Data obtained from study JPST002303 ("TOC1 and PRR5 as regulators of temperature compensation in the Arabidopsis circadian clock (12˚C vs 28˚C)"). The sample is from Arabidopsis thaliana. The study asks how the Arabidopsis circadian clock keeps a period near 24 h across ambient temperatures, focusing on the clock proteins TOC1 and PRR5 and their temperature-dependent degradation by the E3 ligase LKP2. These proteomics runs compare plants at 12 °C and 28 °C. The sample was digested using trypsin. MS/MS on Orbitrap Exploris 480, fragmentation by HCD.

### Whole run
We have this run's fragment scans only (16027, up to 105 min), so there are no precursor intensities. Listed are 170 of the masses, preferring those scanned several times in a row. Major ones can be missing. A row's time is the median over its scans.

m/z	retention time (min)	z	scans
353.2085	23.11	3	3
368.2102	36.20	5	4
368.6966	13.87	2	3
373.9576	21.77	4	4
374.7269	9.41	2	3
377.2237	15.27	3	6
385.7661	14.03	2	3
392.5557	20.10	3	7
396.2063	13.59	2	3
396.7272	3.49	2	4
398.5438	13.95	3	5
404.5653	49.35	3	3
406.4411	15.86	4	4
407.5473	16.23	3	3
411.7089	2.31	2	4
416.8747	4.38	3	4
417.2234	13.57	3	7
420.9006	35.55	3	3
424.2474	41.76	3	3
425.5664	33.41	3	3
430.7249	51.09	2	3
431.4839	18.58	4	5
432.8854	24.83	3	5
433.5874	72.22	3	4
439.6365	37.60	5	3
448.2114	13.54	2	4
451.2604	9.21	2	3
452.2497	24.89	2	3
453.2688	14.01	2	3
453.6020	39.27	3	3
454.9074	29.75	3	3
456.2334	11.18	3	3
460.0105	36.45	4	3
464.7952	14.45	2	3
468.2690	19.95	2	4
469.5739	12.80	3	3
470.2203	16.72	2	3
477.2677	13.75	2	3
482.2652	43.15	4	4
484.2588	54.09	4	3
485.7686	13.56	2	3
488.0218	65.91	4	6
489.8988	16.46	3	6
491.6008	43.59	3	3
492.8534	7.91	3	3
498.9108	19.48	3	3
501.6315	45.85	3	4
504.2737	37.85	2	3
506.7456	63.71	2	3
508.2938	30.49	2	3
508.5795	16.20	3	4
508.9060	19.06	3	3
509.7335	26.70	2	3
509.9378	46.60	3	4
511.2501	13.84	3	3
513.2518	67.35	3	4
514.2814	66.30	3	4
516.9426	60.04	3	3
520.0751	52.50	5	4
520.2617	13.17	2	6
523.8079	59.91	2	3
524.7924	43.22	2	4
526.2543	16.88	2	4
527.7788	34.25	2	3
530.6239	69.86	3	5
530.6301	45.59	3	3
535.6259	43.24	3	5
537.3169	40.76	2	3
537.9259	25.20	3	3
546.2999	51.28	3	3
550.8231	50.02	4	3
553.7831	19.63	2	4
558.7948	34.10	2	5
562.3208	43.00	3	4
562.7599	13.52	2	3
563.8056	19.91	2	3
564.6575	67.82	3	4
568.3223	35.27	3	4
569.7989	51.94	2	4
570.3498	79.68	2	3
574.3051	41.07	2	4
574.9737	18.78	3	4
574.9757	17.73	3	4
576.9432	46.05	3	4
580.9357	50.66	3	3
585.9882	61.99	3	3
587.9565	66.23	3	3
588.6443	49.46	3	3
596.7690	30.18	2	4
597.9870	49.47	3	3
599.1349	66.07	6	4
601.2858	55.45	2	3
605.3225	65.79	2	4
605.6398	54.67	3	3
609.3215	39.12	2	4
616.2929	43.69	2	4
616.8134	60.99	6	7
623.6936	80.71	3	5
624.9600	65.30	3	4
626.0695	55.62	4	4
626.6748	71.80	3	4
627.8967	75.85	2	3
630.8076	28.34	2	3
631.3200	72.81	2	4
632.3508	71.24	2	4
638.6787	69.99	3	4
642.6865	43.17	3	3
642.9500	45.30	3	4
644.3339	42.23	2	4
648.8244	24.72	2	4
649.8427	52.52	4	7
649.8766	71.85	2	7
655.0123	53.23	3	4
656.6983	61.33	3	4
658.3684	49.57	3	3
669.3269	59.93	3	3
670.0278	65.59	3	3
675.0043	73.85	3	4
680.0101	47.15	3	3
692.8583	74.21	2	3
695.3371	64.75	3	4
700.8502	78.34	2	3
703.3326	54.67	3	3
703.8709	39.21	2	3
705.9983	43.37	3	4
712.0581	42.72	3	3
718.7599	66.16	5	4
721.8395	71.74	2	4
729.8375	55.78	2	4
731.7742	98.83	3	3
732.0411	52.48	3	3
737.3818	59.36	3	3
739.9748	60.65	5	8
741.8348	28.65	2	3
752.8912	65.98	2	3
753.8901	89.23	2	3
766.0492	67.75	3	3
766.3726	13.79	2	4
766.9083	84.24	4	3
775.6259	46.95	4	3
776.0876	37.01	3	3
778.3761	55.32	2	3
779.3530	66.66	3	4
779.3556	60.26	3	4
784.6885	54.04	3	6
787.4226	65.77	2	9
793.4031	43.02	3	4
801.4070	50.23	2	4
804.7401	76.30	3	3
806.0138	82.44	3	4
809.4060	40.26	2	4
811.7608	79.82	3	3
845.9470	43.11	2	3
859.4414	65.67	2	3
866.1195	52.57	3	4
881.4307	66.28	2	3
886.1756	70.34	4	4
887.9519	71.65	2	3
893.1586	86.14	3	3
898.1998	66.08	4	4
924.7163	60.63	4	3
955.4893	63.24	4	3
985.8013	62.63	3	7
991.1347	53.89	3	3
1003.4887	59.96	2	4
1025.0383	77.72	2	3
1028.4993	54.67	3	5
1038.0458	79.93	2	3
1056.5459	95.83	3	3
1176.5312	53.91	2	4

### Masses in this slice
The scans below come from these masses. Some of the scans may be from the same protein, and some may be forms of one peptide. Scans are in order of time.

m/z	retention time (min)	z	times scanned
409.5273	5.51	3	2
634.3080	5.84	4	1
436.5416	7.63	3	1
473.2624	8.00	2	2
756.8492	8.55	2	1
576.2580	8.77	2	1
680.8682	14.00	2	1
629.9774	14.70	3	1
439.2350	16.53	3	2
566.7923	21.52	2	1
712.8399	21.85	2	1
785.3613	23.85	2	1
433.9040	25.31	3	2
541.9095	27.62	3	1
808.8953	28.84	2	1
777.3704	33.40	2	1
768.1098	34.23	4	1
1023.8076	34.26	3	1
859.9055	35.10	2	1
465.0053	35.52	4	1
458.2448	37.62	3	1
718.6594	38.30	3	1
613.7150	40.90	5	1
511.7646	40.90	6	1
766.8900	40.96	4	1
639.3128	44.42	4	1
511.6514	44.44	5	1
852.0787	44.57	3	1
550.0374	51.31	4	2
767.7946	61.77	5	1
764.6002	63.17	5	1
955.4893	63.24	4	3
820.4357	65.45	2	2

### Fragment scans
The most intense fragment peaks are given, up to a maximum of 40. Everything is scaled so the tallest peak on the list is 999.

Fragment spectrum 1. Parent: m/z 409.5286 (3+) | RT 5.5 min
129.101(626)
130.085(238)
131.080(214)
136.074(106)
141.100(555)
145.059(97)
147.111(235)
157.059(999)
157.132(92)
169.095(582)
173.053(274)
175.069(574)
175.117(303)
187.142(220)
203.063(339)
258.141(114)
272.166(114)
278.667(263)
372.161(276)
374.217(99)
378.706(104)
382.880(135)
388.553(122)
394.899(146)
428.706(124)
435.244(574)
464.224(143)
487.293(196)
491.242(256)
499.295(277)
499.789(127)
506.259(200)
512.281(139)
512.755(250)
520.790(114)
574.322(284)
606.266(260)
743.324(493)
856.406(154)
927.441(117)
Fragment matches:
147.111	y1
491.242	y4
606.266	y5
743.324	y6
372.161	y6²⁺
856.406	y7
428.706	y7²⁺
927.441	y8
464.224	y8²⁺
512.755	y9²⁺
203.063	b2
129.101	y1-H2O
130.085	y1-NH3
258.141	y2-H2O
175.069	a2
Candidate: SDPAIHDSQEK (99%)
Source protein: Protein TIME FOR COFFEE (TIC, Q94KE2)

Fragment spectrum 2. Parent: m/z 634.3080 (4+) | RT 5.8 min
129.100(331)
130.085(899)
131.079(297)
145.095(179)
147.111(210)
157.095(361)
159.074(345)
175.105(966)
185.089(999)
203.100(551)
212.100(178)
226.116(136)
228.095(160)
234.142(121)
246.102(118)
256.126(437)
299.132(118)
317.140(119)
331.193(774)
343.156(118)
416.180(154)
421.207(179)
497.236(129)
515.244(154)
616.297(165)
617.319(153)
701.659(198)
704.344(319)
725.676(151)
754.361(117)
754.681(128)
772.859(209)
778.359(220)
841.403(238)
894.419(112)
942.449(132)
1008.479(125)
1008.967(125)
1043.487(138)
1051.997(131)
Fragment matches:
147.111	y1
234.142	y2
331.193	y3
617.319	y6
704.344	y7
841.403	y8
421.207	y8²⁺
942.449	y9
616.297	y12²⁺
772.859	y16²⁺
1008.479	y21²⁺
1051.997	y22²⁺
701.659	y22³⁺
754.361	y24³⁺
203.100	b2
129.100	y1-H2O
130.085	y1-NH3
157.095	y3-H2O²⁺
1043.487	y22-NH3²⁺
185.089	b2-H2O
256.126	b3-H2O
343.156	b4-H2O
515.244	b12-H2O²⁺
175.105	a2
131.079	internal AS-CO
159.074	internal AS
226.116	internal QP
317.140	internal ASAS
Candidate: TTASASSAANKGGQASTTTHSASQPSK (99%)
Source protein: Protein TIME FOR COFFEE (TIC, Q94KE2)

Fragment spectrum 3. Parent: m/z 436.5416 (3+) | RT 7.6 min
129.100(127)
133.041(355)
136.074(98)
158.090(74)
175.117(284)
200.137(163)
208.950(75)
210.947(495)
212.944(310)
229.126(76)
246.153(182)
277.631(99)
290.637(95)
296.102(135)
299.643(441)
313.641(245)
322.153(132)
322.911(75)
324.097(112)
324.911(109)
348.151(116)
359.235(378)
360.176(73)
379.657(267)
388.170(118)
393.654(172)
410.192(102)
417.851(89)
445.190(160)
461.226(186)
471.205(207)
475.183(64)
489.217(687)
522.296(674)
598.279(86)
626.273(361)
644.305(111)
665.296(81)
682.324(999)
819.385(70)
Fragment matches:
175.117	y1
246.153	y2
359.235	y3
522.296	y4
682.324	y5
819.385	y6
410.192	y6²⁺
388.170	b3
489.217	b4
626.273	b5
313.641	b5²⁺
393.654	b6²⁺
475.183	b7²⁺
158.090	y1-NH3
229.126	y2-NH3
665.296	y5-NH3
471.205	b4-H2O
360.176	a3
598.279	a5
296.102	internal C[+57.0215]Y-CO
324.097	internal C[+57.0215]Y
133.041	imm(C(cam))
136.074	imm(Y)
Candidate: RC[+57.0215]ATHC[+57.0215]YIAR (99%)
Source protein: Protein TIME FOR COFFEE (TIC, Q94KE2)

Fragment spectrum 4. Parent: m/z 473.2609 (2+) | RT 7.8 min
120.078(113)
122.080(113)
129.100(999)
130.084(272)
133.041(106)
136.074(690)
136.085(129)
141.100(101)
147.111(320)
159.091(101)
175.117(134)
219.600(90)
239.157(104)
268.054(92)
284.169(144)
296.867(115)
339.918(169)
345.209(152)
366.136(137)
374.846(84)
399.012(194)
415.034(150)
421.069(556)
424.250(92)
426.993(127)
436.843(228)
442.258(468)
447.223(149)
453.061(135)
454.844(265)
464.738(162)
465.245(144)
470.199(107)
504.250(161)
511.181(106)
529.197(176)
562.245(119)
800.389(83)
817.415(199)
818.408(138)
Fragment matches:
147.111	y1
345.209	y3
442.258	y4
817.415	y7
504.250	b4
129.100	y1-H2O
130.084	y1-NH3
424.250	y4-H2O
800.389	y7-NH3
464.738	prec-NH3²⁺
120.078	imm(F)
Candidate: KNNFPPTK (99%)
Source protein: Protein TIME FOR COFFEE (TIC, Q94KE2)

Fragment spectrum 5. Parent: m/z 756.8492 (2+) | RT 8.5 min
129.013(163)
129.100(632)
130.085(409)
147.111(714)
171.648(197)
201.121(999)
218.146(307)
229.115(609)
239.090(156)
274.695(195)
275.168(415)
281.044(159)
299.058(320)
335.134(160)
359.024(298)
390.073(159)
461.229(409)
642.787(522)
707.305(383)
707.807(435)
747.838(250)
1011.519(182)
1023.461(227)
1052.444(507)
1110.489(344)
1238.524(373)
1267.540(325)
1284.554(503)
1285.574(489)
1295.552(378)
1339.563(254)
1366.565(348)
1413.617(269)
Fragment matches:
147.111	y1
218.146	y2
275.168	y3
461.229	y5
1023.461	y10
1110.489	y11
1284.554	y13
642.787	y13²⁺
1413.617	y14
707.305	y14²⁺
229.115	b2
1052.444	b10
1238.524	b12
1295.552	b13
1366.565	b14
129.100	y1-H2O
130.085	y1-NH3
1267.540	y13-NH3
201.121	a2
747.838	prec-H2O²⁺
707.807	y14²⁺ iso1
Candidate: VESSSGFRSDGEGAK (90%)
Source protein: Protein TIME FOR COFFEE (TIC, Q94KE2)

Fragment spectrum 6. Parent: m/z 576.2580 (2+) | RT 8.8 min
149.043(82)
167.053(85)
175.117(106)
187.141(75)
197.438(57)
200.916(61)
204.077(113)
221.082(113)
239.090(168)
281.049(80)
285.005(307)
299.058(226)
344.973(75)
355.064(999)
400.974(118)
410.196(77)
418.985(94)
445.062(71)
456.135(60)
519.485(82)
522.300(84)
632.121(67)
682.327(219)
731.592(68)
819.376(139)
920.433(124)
Against scan 3, this peptide measures about 156.10 Da lighter. Recurring here: that scan's y1, y4, y5 and y6²⁺.
Fragment matches:
175.117	y1
522.300	y4
682.327	y5
410.196	y6²⁺
920.433	y7
204.077	a2
Candidate: C[+57.0215]ATHC[+57.0215]YIAR (99%)
Source protein: Protein TIME FOR COFFEE (TIC, Q94KE2)

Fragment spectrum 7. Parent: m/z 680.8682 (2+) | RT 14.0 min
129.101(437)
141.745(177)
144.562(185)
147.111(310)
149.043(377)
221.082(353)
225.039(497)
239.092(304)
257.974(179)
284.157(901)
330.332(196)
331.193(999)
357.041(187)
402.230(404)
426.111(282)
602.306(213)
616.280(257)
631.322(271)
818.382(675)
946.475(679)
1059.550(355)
Fragment matches:
147.111	y1
331.193	y3
402.230	y4
602.306	y6
818.382	y8
946.475	y9
1059.550	y10
631.322	y12²⁺
129.101	y1-H2O
284.157	b3-H2O
Candidate: VTTIKSEAEAPSK (99%)
Source protein: Protein TIME FOR COFFEE (TIC, Q94KE2)

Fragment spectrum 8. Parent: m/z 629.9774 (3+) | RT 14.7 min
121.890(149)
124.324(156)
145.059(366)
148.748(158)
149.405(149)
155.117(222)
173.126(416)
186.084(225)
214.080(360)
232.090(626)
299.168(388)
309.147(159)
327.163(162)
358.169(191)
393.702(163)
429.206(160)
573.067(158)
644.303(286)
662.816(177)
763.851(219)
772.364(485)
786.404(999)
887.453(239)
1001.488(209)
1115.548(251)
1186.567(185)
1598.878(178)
Fragment matches:
786.404	y6
393.702	y6²⁺
887.453	y7
1001.488	y8
1115.548	y9
1186.567	y10
644.303	y11²⁺
772.364	y15²⁺
145.059	b2
232.090	b3
763.851	y15-NH3²⁺
214.080	b3-H2O
327.163	b4-H2O
186.084	internal AN
299.168	internal IGGA
358.169	internal ATAN
Candidate: SGSIGGAATANNTPEEQRK (90%)
Source protein: Protein TIME FOR COFFEE (TIC, Q94KE2)

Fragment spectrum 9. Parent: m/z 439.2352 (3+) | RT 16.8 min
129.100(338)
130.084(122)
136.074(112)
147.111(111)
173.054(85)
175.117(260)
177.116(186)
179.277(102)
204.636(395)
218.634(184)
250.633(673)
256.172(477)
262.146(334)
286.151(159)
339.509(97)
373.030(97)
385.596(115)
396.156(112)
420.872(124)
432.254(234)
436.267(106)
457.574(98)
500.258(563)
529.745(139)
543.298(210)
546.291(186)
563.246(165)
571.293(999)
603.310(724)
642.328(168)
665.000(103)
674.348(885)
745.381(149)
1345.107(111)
Fragment matches:
175.117	y1
262.146	y2
432.254	y4
546.291	y5
603.310	y6
674.348	y7
745.381	y8
256.172	b2
177.116	b3²⁺
500.258	b4
250.633	b4²⁺
571.293	b5
286.151	b5²⁺
642.328	b6
543.298	a5
Candidate: RVPM[+15.9949]AAAGNGLSR (99%)
Source protein: Protein TIME FOR COFFEE (TIC, Q94KE2)

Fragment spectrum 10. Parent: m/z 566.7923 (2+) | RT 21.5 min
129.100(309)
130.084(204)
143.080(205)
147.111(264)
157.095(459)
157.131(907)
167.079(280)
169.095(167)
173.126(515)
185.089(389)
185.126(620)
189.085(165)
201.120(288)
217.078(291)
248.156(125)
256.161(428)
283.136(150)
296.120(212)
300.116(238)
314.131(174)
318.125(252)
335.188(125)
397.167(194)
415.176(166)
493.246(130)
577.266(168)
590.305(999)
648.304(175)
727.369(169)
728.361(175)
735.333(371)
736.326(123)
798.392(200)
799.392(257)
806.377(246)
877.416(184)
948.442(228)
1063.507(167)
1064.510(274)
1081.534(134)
Fragment matches:
147.111	y1
577.266	y5
648.304	y6
735.333	y7
806.377	y8
877.416	y9
948.442	y10
185.126	b2
256.161	b3
129.100	y1-H2O
130.084	y1-NH3
157.131	a2
Candidate: AIAAASAANNMK (99%)
Source protein: Protein TIME FOR COFFEE (TIC, Q94KE2)

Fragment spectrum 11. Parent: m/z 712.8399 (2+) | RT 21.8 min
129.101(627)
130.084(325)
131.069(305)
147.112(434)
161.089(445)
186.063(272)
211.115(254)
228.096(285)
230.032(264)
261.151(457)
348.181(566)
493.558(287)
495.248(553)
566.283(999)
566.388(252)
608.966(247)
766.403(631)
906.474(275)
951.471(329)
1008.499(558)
Fragment matches:
147.112	y1
261.151	y2
348.181	y3
495.248	y4
566.283	y5
766.403	y7
951.471	y9
1008.499	y10
129.101	y1-H2O
130.084	y1-NH3
228.096	b3-H2O
161.089	a2
Candidate: TSGGNGGQSIAFSNK (99%)
Source protein: Protein TIME FOR COFFEE (TIC, Q94KE2)

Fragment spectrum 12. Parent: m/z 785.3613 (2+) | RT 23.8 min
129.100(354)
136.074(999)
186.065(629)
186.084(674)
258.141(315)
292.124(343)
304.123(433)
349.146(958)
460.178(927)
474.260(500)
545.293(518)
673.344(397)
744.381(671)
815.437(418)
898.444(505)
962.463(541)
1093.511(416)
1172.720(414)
Fragment matches:
474.260	y4
545.293	y5
673.344	y6
744.381	y7
815.437	y8
962.463	y9
1093.511	y10
186.084	b2
349.146	b3
129.100	y1-H2O
258.141	y2-NH3
460.178	b4-NH3
292.124	internal YQ
136.074	imm(Y)
Candidate: QGYQMM[+15.9949]AAQAAQQK (98%)
Source protein: Protein TIME FOR COFFEE (TIC, Q94KE2)

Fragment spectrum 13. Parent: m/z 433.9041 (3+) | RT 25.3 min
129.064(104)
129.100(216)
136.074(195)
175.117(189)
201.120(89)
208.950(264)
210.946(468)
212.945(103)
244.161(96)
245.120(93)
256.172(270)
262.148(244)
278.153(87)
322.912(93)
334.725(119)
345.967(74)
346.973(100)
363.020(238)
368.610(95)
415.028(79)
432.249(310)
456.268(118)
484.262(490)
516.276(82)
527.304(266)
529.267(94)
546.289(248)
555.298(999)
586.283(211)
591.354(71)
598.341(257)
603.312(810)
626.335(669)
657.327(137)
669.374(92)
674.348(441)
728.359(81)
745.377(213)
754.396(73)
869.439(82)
Compared with scan 9, the neutral mass is about 15.99 Da lighter. Shared peaks include that scan's b2, y1, y2, y4, y5, y6, y7 and y8. Moved by the same mass, divided by the ion's charge: scan 9's b4 to 484.262, b5 to 555.298, b5²⁺ to 278.153, b6 to 626.335.
Fragment matches:
175.117	y1
262.148	y2
432.249	y4
546.289	y5
603.312	y6
674.348	y7
745.377	y8
256.172	b2
484.262	b4
555.298	b5
278.153	b5²⁺
626.335	b6
754.396	b8
245.120	y2-NH3
529.267	y5-NH3
586.283	y6-NH3
657.327	y7-NH3
728.359	y8-NH3
456.268	a4
527.304	a5
598.341	a6
129.064	internal AG
201.120	internal LS
Candidate: RVPMAAAGNGLSR (99%)
Source protein: Protein TIME FOR COFFEE (TIC, Q94KE2)

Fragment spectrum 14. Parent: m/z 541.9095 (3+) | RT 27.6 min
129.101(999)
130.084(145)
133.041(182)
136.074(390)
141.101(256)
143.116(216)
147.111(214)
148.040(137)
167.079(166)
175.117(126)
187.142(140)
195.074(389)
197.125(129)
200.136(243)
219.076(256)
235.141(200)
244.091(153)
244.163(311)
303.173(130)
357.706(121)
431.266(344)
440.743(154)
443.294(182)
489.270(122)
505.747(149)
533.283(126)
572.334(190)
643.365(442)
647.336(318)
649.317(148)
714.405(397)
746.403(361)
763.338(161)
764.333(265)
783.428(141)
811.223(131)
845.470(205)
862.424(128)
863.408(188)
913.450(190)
Fragment matches:
147.111	y1
244.163	y2
443.294	y4
572.334	y5
643.365	y6
714.405	y7
357.706	y7²⁺
244.091	b3
811.223	b7
129.101	y1-H2O
130.084	y1-NH3
133.041	imm(C(cam))
Candidate: GGEMM[+15.9949]EC[+57.0215]VAAEAKPK (55%) or GGEM[+15.9949]MEC[+57.0215]VAAEAKPK (40%)
Too few site-determining ions to place the modification firmly.
Source protein: Protein TIME FOR COFFEE (TIC, Q94KE2)

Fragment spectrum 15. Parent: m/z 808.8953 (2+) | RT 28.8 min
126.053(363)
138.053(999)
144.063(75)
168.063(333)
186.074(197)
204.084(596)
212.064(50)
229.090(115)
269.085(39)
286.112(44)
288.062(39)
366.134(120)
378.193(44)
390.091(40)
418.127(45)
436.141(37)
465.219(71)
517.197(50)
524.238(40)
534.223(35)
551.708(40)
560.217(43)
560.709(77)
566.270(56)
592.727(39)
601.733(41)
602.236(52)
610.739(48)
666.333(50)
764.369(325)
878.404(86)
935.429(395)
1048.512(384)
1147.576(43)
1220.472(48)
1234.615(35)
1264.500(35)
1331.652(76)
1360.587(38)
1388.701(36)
Fragment matches:
378.193	y4
465.219	y5
566.270	y6
764.369	y8
878.404	y9
935.429	y10
1048.512	y11
1147.576	y12
1234.615	y13
1331.652	y14
666.333	y14²⁺
229.090	b2
286.112	b3
212.064	b2-NH3
269.085	b3-NH3
366.134	b4-NH3
Candidate: NNGPSVLGNPTTSSGSK (99%)
Source protein: Protein TIME FOR COFFEE (TIC, Q94KE2)

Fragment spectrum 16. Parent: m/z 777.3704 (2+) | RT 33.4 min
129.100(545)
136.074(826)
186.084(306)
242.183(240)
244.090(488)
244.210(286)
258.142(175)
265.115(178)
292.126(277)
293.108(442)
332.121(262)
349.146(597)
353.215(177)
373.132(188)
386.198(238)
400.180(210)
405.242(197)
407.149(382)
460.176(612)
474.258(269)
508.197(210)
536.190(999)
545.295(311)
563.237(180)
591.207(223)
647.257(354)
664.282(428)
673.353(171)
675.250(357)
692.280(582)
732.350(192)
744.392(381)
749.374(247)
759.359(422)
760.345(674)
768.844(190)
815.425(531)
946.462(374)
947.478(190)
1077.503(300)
Against scan 12, this peptide measures about 15.98 Da lighter. Recurring here: that scan's b2, b3, y4, y5, y6, y7 and y8. Moved by the same mass: scan 12's y9 to 946.462.
Fragment matches:
474.258	y4
545.295	y5
673.353	y6
744.392	y7
815.425	y8
946.462	y9
1077.503	y10
186.084	b2
349.146	b3
129.100	y1-H2O
258.142	y2-NH3
386.198	y3-NH3
332.121	b3-NH3
460.176	b4-NH3
768.844	prec-NH3²⁺
136.074	imm(Y)
Candidate: QGYQMMAAQAAQQK (90%)
Source protein: Protein TIME FOR COFFEE (TIC, Q94KE2)

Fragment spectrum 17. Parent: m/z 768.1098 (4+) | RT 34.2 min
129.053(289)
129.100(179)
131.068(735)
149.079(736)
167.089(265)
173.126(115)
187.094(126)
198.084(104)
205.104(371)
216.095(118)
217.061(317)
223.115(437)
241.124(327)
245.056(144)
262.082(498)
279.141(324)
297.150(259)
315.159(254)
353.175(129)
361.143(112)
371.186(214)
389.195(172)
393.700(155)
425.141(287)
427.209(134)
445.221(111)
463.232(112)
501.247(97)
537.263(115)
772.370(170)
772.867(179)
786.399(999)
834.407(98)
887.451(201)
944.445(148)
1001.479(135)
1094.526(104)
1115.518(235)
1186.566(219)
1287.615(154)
Against scan 8, the neutral mass is about 1181.50 Da heavier. The peaks in common include that scan's y6, y6²⁺, y7, y8, y10 and y15²⁺.
Fragment matches:
786.399	y6
393.700	y6²⁺
887.451	y7
1001.479	y8
501.247	y8²⁺
1115.518	y9
1186.566	y10
1287.615	y11
772.370	y15²⁺
944.445	y19²⁺
1094.526	y22²⁺
262.082	b2
425.141	b3
129.100	y1-H2O
198.084	b2-CH4SO
245.056	b2-NH3
361.143	b3-CH4SO
216.095	internal GAS
772.867	y15²⁺ iso1
Candidate: M[+15.9949]NYGASLEDGKSGSIGGAATANNTPEEQRK (90%)
Source protein: Protein TIME FOR COFFEE (TIC, Q94KE2)

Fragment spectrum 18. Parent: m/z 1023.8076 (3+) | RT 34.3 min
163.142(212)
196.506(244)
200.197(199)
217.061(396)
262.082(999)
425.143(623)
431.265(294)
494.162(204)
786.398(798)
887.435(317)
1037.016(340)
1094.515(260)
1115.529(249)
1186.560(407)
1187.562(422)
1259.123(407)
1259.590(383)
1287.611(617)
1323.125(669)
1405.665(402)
The same neutral mass as scan 17, in a different charge state and at about the same time. Shared peaks include scan 17's b2, b3, y6, y9, y10, y11 and y22²⁺.
Fragment matches:
431.265	y3
786.398	y6
1115.529	y9
1186.560	y10
1287.611	y11
1094.515	y22²⁺
1323.125	y27²⁺
262.082	b2
425.143	b3
1187.562	y10 iso1
Candidate: M[+15.9949]NYGASLEDGKSGSIGGAATANNTPEEQRK (90%)
Source protein: Protein TIME FOR COFFEE (TIC, Q94KE2)

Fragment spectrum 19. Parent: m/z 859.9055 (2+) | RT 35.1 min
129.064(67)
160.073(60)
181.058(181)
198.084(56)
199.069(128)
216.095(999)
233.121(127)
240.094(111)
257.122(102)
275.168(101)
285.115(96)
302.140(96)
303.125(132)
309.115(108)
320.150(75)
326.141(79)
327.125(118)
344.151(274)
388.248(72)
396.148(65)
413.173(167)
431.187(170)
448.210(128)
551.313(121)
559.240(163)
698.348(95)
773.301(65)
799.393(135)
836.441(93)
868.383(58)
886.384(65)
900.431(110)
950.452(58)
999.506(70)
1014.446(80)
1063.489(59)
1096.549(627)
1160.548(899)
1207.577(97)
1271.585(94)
Fragment matches:
275.168	y2
388.248	y3
551.313	y4
698.348	y5
799.393	y6
900.431	y7
1063.489	y8
1160.548	y9
216.095	b2
303.125	b3
431.187	b4
559.240	b5
836.441	y7-CH4SO
999.506	y8-CH4SO
1096.549	y9-CH4SO
1271.585	y10-NH3
198.084	b2-H2O
199.069	b2-NH3
285.115	b3-H2O
413.173	b4-H2O
257.122	internal QQ
326.141	internal QSQ-H2O
344.151	internal QSQ
Candidate: SQSQQPYTTM[+15.9949]YLQK (99%)
Source protein: Protein TIME FOR COFFEE (TIC, Q94KE2)

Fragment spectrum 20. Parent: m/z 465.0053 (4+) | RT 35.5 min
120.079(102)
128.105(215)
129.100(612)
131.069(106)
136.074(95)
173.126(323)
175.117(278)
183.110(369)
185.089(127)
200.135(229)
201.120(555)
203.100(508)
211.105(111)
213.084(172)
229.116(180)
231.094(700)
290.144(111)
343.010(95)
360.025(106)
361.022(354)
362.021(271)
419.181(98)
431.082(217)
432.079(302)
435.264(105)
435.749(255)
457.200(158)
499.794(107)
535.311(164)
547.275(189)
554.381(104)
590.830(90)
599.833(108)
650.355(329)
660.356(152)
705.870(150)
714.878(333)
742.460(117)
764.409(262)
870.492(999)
Fragment matches:
175.117	y1
290.144	y2
419.181	y3
547.275	y4
660.356	y5
870.492	y7
435.749	y7²⁺
499.794	y8²⁺
535.311	y9²⁺
599.833	y10²⁺
650.355	y11²⁺
714.878	y12²⁺
764.409	y13²⁺
201.120	b2
590.830	y10-H2O²⁺
705.870	y12-H2O²⁺
183.110	b2-H2O
173.126	a2
200.135	internal AK
203.100	internal TE-CO
211.105	internal EV-H2O
213.084	internal TE-H2O
229.116	internal EV
231.094	internal TE
Candidate: VTEVETEAKPLLKEDR (99%)
Source protein: Protein TIME FOR COFFEE (TIC, Q94KE2)

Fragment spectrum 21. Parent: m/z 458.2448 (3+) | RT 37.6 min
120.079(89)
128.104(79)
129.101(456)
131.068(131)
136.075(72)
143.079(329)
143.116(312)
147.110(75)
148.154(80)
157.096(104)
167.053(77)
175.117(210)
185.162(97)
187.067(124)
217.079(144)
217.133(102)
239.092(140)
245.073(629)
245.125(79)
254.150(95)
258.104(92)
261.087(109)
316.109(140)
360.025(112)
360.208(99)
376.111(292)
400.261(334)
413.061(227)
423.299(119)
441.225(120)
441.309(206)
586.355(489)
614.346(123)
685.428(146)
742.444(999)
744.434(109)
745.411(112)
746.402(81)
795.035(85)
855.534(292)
Fragment matches:
147.110	y1
400.261	y3
586.355	y5
685.428	y6
742.444	y7
855.534	y8
143.079	b2
258.104	b3
129.101	y1-H2O
316.109	internal ADE
376.111	internal DEM
Candidate: AADEMIGVSVPRK (99%)
Source protein: Protein TIME FOR COFFEE (TIC, Q94KE2)

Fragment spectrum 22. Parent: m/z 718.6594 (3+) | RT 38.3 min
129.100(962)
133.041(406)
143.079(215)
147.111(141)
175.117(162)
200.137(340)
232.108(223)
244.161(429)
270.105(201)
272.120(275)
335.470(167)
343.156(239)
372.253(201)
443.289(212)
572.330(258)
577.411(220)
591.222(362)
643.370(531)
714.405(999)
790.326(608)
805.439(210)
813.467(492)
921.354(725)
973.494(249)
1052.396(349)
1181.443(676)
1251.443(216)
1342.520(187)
Fragment matches:
147.111	y1
244.161	y2
372.253	y3
443.289	y4
572.330	y5
643.370	y6
714.405	y7
813.467	y8
973.494	y9
790.326	b8
921.354	b9
1052.396	b10
1181.443	b11
591.222	b11²⁺
129.100	y1-H2O
143.079	internal AA
200.137	internal AK
272.120	internal AAE
343.156	internal AAEA
133.041	imm(C(cam))
Candidate: SSSERGGEMMEC[+57.0215]VAAEAKPK (99%)
Source protein: Protein TIME FOR COFFEE (TIC, Q94KE2)

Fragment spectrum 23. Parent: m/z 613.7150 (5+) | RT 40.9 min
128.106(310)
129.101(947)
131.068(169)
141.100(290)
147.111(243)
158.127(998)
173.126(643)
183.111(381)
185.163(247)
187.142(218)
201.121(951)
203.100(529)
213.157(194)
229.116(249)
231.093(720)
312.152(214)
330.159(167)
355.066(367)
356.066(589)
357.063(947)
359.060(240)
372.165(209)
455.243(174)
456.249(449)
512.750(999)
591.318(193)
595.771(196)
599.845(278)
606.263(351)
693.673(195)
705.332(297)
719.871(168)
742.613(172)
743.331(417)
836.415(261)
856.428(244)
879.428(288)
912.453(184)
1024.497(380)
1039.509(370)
Compared with scan 1, this peptide measures about 1837.97 Da heavier. Recurring here: that scan's y1, y5, y6, y6²⁺ and y9²⁺.
Fragment matches:
147.111	y1
606.263	y5
743.331	y6
372.165	y6²⁺
1024.497	y9
512.750	y9²⁺
1039.509	y18²⁺
836.415	y22³⁺
879.428	y23³⁺
912.453	y24³⁺
201.121	b2
330.159	b3
129.101	y1-H2O
183.111	b2-H2O
312.152	b3-H2O
173.126	a2
Candidate: VTEVETEAKPLLKEDRSDPAIHDSQEK (90%)
Source protein: Protein TIME FOR COFFEE (TIC, Q94KE2)

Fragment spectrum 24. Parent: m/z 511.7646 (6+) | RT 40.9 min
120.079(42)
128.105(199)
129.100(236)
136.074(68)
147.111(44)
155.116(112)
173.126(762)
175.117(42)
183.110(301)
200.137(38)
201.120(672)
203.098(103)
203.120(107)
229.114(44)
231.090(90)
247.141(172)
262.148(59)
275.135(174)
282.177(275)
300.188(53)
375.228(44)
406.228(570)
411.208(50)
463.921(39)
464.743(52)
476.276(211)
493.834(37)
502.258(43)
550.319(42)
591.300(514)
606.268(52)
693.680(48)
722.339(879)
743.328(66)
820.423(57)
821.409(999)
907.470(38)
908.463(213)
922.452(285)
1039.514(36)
Fragment matches:
147.111	y1
606.268	y5
743.328	y6
1039.514	y18²⁺
201.120	b2
820.423	b22³⁺
129.100	y1-H2O
183.110	b2-H2O
173.126	a2
282.177	internal PAI
Candidate: VTEVETEAKPLLKEDRSDPAIHDSQEK as its M+1 isotope (55%)
Source protein: Protein TIME FOR COFFEE (TIC, Q94KE2), if the peptide is right

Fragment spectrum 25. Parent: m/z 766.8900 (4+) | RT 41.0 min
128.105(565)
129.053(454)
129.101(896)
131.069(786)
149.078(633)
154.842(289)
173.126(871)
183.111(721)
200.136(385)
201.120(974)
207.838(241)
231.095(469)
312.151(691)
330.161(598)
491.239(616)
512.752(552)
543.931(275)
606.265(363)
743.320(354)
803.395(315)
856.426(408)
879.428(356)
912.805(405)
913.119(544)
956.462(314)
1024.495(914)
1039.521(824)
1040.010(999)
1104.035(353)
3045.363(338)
The same neutral mass as scan 23, in a different charge state and at about the same time. Shared peaks include that scan's b2, b3, y5, y6, y9, y9²⁺, y18²⁺ and y23³⁺.
Fragment matches:
491.239	y4
606.265	y5
743.320	y6
1024.495	y9
512.752	y9²⁺
1039.521	y18²⁺
879.428	y23³⁺
201.120	b2
330.161	b3
129.101	y1-H2O
183.111	b2-H2O
312.151	b3-H2O
173.126	a2
200.136	internal AK
231.095	internal TE
Candidate: VTEVETEAKPLLKEDRSDPAIHDSQEK (90%)
Source protein: Protein TIME FOR COFFEE (TIC, Q94KE2)

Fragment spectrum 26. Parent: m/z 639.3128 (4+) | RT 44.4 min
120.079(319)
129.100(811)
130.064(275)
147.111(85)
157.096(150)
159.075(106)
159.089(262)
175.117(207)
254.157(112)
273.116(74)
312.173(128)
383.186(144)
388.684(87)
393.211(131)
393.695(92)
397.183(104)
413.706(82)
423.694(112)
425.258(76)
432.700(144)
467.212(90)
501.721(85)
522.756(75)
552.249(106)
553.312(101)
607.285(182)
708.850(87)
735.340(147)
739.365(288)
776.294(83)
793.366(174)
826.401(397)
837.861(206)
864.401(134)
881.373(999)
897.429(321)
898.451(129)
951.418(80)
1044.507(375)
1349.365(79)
Fragment matches:
175.117	y1
312.173	y2
425.258	y3
553.312	y4
739.365	y6
826.401	y7
413.706	y7²⁺
1044.507	y9
522.756	y9²⁺
254.157	b2
607.285	b5
793.366	b6
397.183	b6²⁺
864.401	b7
432.700	b7²⁺
951.418	b8
423.694	b7-H2O²⁺
467.212	b8-H2O²⁺
273.116	internal TGGG
120.079	imm(F)
159.089	imm(W)
Candidate: RPHESWASSTTGGGVFASGEQIHR (90%)
Source protein: Protein TIME FOR COFFEE (TIC, Q94KE2)

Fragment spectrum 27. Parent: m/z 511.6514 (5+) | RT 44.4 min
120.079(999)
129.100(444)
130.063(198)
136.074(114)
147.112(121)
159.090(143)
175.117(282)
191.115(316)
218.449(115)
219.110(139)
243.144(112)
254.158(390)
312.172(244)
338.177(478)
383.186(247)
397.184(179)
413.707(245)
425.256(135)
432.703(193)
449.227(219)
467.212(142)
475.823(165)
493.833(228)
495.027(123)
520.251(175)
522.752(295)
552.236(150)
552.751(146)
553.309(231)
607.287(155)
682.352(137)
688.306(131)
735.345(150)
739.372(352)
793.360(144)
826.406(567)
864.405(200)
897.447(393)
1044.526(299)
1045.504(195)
Same neutral mass as scan 26, at another charge and at about the same time. Shared peaks include scan 26's y2, y3, y4, y6, y7, y7²⁺, y9 and y9²⁺.
Fragment matches:
175.117	y1
312.172	y2
425.256	y3
553.309	y4
682.352	y5
739.372	y6
826.406	y7
413.707	y7²⁺
897.447	y8
449.227	y8²⁺
1044.526	y9
522.752	y9²⁺
254.158	b2
520.251	b4
607.287	b5
793.360	b6
397.184	b6²⁺
864.405	b7
432.703	b7²⁺
467.212	b8-H2O²⁺
191.115	internal FA-CO
219.110	internal FA
120.079	imm(F)
159.090	imm(W)
Candidate: RPHESWASSTTGGGVFASGEQIHR (99%)
Source protein: Protein TIME FOR COFFEE (TIC, Q94KE2)

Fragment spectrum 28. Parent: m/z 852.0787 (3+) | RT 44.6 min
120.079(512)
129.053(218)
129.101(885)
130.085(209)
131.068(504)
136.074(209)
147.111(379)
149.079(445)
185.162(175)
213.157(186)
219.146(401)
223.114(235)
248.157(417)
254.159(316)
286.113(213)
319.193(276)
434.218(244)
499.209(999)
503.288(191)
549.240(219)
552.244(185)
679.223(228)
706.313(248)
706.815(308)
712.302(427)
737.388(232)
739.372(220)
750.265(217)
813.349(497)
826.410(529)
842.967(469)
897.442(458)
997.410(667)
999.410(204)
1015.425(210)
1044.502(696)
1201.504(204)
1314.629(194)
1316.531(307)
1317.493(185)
The same neutral mass as scan 27, in a different charge state and at about the same time. Recurring here: that scan's b2, y6, y7, y8 and y9.
Fragment matches:
739.372	y6
826.410	y7
897.442	y8
1044.502	y9
1314.629	y13
254.159	b2
706.313	b14²⁺
120.079	imm(F)
706.815	b14²⁺ iso1
Candidate: RPHESWASSTTGGGVFASGEQIHR (90%)
Source protein: Protein TIME FOR COFFEE (TIC, Q94KE2)

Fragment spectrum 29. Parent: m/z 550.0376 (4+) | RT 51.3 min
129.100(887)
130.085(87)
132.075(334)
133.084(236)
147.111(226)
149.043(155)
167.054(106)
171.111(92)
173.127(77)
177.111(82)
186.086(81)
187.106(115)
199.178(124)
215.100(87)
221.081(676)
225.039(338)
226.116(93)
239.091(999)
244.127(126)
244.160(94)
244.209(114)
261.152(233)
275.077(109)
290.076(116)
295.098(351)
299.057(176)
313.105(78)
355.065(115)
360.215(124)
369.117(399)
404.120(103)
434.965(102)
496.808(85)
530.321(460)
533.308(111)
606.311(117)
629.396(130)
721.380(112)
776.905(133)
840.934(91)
Fragment matches:
147.111	y1
261.152	y2
360.215	y3
530.321	y5
629.396	y6
606.311	y11²⁺
776.905	y14²⁺
275.077	b2
404.120	b3
129.100	y1-H2O
130.085	y1-NH3
244.127	y2-NH3
Candidate: NC[+57.0215]ELKLDLDKSDHVGLVNK (90%)
Source protein: Protein TIME FOR COFFEE (TIC, Q94KE2)

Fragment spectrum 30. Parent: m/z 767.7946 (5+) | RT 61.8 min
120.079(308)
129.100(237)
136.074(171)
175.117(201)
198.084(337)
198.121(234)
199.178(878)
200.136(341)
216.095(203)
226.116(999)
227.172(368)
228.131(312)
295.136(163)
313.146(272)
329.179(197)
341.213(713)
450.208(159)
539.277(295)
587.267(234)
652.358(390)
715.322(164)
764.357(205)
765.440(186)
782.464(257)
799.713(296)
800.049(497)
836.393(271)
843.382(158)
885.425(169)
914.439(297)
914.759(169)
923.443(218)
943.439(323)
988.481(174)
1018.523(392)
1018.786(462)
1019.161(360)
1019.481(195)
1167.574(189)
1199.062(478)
Fragment matches:
175.117	y1
450.208	y3
587.267	y4
715.322	y5
843.382	y6
1199.062	y19²⁺
799.713	y19³⁺
885.425	y22³⁺
914.439	y23³⁺
943.439	y24³⁺
227.172	b2
341.213	b3
782.464	b8
652.358	b7-NH3
765.440	b8-NH3
199.178	a2
198.084	internal GSA-H2O
216.095	internal GSA
295.136	internal PQS-H2O
313.146	internal PQS
329.179	internal LGSA
800.049	y19³⁺ iso1
Candidate: LLNLGSALPQSSGSLPTSHHQQLLQQQQQQHM[+15.9949]QR (90%)
Source protein: Protein TIME FOR COFFEE (TIC, Q94KE2)

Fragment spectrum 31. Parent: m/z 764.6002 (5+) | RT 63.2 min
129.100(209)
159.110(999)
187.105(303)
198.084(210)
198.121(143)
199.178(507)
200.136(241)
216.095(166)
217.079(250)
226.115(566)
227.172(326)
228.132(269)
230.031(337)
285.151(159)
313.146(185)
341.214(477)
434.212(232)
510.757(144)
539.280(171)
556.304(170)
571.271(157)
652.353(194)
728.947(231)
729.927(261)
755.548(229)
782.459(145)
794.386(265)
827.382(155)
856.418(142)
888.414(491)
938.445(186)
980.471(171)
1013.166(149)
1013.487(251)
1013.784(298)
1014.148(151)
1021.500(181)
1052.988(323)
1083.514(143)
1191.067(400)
Against scan 30, the neutral mass is about 15.97 Da lighter. Recurring here: scan 30's b2, b3 and b8. Moved by the same mass, divided by the ion's charge: that scan's y19²⁺ to 1191.067, y19³⁺ to 794.386.
Fragment matches:
434.212	y3
571.271	y4
827.382	y6
1191.067	y19²⁺
794.386	y19³⁺
1013.166	y26³⁺
227.172	b2
341.214	b3
782.459	b8
652.353	b7-NH3
199.178	a2
198.084	internal GSA-H2O
216.095	internal GSA
285.151	internal NLG
313.146	internal PQS
Candidate: LLNLGSALPQSSGSLPTSHHQQLLQQQQQQHMQR (60%)
Source protein: Protein TIME FOR COFFEE (TIC, Q94KE2), if the peptide is right

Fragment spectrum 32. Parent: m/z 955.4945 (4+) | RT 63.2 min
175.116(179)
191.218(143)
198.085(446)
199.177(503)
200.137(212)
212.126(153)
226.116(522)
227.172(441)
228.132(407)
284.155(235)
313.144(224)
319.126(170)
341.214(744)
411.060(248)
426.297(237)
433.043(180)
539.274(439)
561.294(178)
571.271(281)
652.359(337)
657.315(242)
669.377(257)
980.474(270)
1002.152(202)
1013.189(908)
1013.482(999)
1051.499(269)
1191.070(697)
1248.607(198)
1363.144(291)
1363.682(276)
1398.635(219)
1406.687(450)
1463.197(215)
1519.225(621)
Compared with scan 30, the neutral mass is about 15.99 Da lighter. Recurring here: scan 30's b2, b3 and y1. Shifted by that mass, divided by the ion's charge: scan 30's y4 to 571.271, y19²⁺ to 1191.070.
Fragment matches:
175.116	y1
571.271	y4
1191.070	y19²⁺
1363.144	y23²⁺
1406.687	y24²⁺
1519.225	y26²⁺
227.172	b2
341.214	b3
669.377	b7
652.359	b7-NH3
199.177	a2
313.144	internal PQS
Candidate: LLNLGSALPQSSGSLPTSHHQQLLQQQQQQHMQR (60%)
Source protein: Protein TIME FOR COFFEE (TIC, Q94KE2), if the peptide is right

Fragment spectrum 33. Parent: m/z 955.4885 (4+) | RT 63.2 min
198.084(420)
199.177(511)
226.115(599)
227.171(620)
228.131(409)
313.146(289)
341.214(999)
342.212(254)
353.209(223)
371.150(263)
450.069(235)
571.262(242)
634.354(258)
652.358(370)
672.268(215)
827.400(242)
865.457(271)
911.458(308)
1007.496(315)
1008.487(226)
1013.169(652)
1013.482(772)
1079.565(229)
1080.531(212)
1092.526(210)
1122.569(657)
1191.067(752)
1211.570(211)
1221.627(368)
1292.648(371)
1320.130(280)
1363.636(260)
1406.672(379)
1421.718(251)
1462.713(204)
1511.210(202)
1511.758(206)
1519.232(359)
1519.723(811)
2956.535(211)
Relative to scan 30, this peptide measures about 16.01 Da lighter. Recurring here: that scan's b2 and b3. Shifted by that mass, divided by the ion's charge: scan 30's y19²⁺ to 1191.067.
Fragment matches:
827.400	y6
1211.570	y9
911.458	y14²⁺
1191.067	y19²⁺
1406.672	y24²⁺
1519.232	y26²⁺
1013.169	y26³⁺
1122.569	y30³⁺
227.171	b2
341.214	b3
652.358	b7-NH3
1221.627	b13-NH3
199.177	a2
1519.723	y26²⁺ iso1
Candidate: LLNLGSALPQSSGSLPTSHHQQLLQQQQQQHMQR (90%)
Source protein: Protein TIME FOR COFFEE (TIC, Q94KE2)

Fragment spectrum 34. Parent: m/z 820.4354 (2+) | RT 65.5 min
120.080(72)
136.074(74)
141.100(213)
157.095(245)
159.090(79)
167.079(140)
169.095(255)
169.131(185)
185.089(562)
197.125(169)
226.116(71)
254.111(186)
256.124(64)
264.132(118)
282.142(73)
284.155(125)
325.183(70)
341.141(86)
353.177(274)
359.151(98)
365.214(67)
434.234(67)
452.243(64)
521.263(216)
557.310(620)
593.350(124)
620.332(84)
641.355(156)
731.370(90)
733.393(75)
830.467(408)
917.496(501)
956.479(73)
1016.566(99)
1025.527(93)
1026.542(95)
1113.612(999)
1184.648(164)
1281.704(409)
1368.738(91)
Fragment matches:
434.234	y3
521.263	y4
620.332	y5
830.467	y7
917.496	y8
1016.566	y9
1113.612	y10
557.310	y10²⁺
1184.648	y11
1281.704	y12
641.355	y12²⁺
1368.738	y13
733.393	y14²⁺
359.151	b4
254.111	b3-H2O
341.141	b4-H2O
141.100	internal PA-CO
157.095	internal SP-CO
167.079	internal SP-H2O
169.095	internal PA
169.131	internal PV-CO
185.089	internal SP
197.125	internal PV
256.124	internal SPA
264.132	internal PSP-H2O
282.142	internal PSP
284.155	internal PVS
353.177	internal PSPA
365.214	internal PAPV
452.243	internal PAPVS
159.090	imm(W)
Candidate: SSPSPAPVSPLVSTWK (99%)
Source protein: Protein TIME FOR COFFEE (TIC, Q94KE2)

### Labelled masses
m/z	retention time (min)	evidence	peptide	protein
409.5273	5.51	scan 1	SDPAIHDSQEK	TIC
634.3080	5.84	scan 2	TTASASSAANKGGQASTTTHSASQPSK	TIC
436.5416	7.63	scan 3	RC[+57.0215]ATHC[+57.0215]YIAR	TIC
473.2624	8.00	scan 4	KNNFPPTK	TIC
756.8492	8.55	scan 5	VESSSGFRSDGEGAK	TIC
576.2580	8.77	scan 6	C[+57.0215]ATHC[+57.0215]YIAR	TIC
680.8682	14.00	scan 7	VTTIKSEAEAPSK	TIC
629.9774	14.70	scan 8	SGSIGGAATANNTPEEQRK	TIC
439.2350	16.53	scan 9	RVPM[+15.9949]AAAGNGLSR	TIC
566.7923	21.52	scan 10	AIAAASAANNMK	TIC
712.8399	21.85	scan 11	TSGGNGGQSIAFSNK	TIC
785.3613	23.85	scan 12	QGYQMM[+15.9949]AAQAAQQK	TIC
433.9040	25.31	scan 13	RVPMAAAGNGLSR	TIC
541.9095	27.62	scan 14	GGEMM[+15.9949]EC[+57.0215]VAAEAKPK (site uncertain)	TIC
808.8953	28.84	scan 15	NNGPSVLGNPTTSSGSK	TIC
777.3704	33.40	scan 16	QGYQMMAAQAAQQK	TIC
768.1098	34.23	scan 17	M[+15.9949]NYGASLEDGKSGSIGGAATANNTPEEQRK	TIC
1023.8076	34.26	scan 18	M[+15.9949]NYGASLEDGKSGSIGGAATANNTPEEQRK	TIC
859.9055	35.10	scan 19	SQSQQPYTTM[+15.9949]YLQK	TIC
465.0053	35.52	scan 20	VTEVETEAKPLLKEDR	TIC
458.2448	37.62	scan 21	AADEMIGVSVPRK	TIC
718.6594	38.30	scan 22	SSSERGGEMMEC[+57.0215]VAAEAKPK	TIC
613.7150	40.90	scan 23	VTEVETEAKPLLKEDRSDPAIHDSQEK	TIC
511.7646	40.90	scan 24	VTEVETEAKPLLKEDRSDPAIHDSQEK as its M+1 isotope (uncertain)	TIC, if the peptide is right
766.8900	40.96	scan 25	VTEVETEAKPLLKEDRSDPAIHDSQEK	TIC
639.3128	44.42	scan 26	RPHESWASSTTGGGVFASGEQIHR	TIC
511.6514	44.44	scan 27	RPHESWASSTTGGGVFASGEQIHR	TIC
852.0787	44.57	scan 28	RPHESWASSTTGGGVFASGEQIHR	TIC
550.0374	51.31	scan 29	NC[+57.0215]ELKLDLDKSDHVGLVNK	TIC
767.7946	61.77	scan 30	LLNLGSALPQSSGSLPTSHHQQLLQQQQQQHM[+15.9949]QR	TIC
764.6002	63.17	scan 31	LLNLGSALPQSSGSLPTSHHQQLLQQQQQQHMQR (uncertain)	TIC, if the peptide is right
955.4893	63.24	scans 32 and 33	LLNLGSALPQSSGSLPTSHHQQLLQQQQQQHMQR	TIC
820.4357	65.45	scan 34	SSPSPAPVSPLVSTWK	TIC

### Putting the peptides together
- Scans 1, 2, 3, 4, 5, 6, 7, 8, 9, 10, 11, 12, 13, 14, 15, 16, 17, 18, 19, 20, 21, 22, 23, 25, 26, 27, 28, 29, 30, 33 and 34: 24 peptides of Protein TIME FOR COFFEE (TIC, Q94KE2). These scans cover residues 9-21, 171-178, 182-210, 218-241, 398-410, 465-479, 500-546, 563-581, 658-667, 1068-1111, 1120-1134, 1157-1204, 1367-1393, 1408-1424 and 1498-1509 of its 1550 residues. Scans 24, 31 and 32 may belong here too.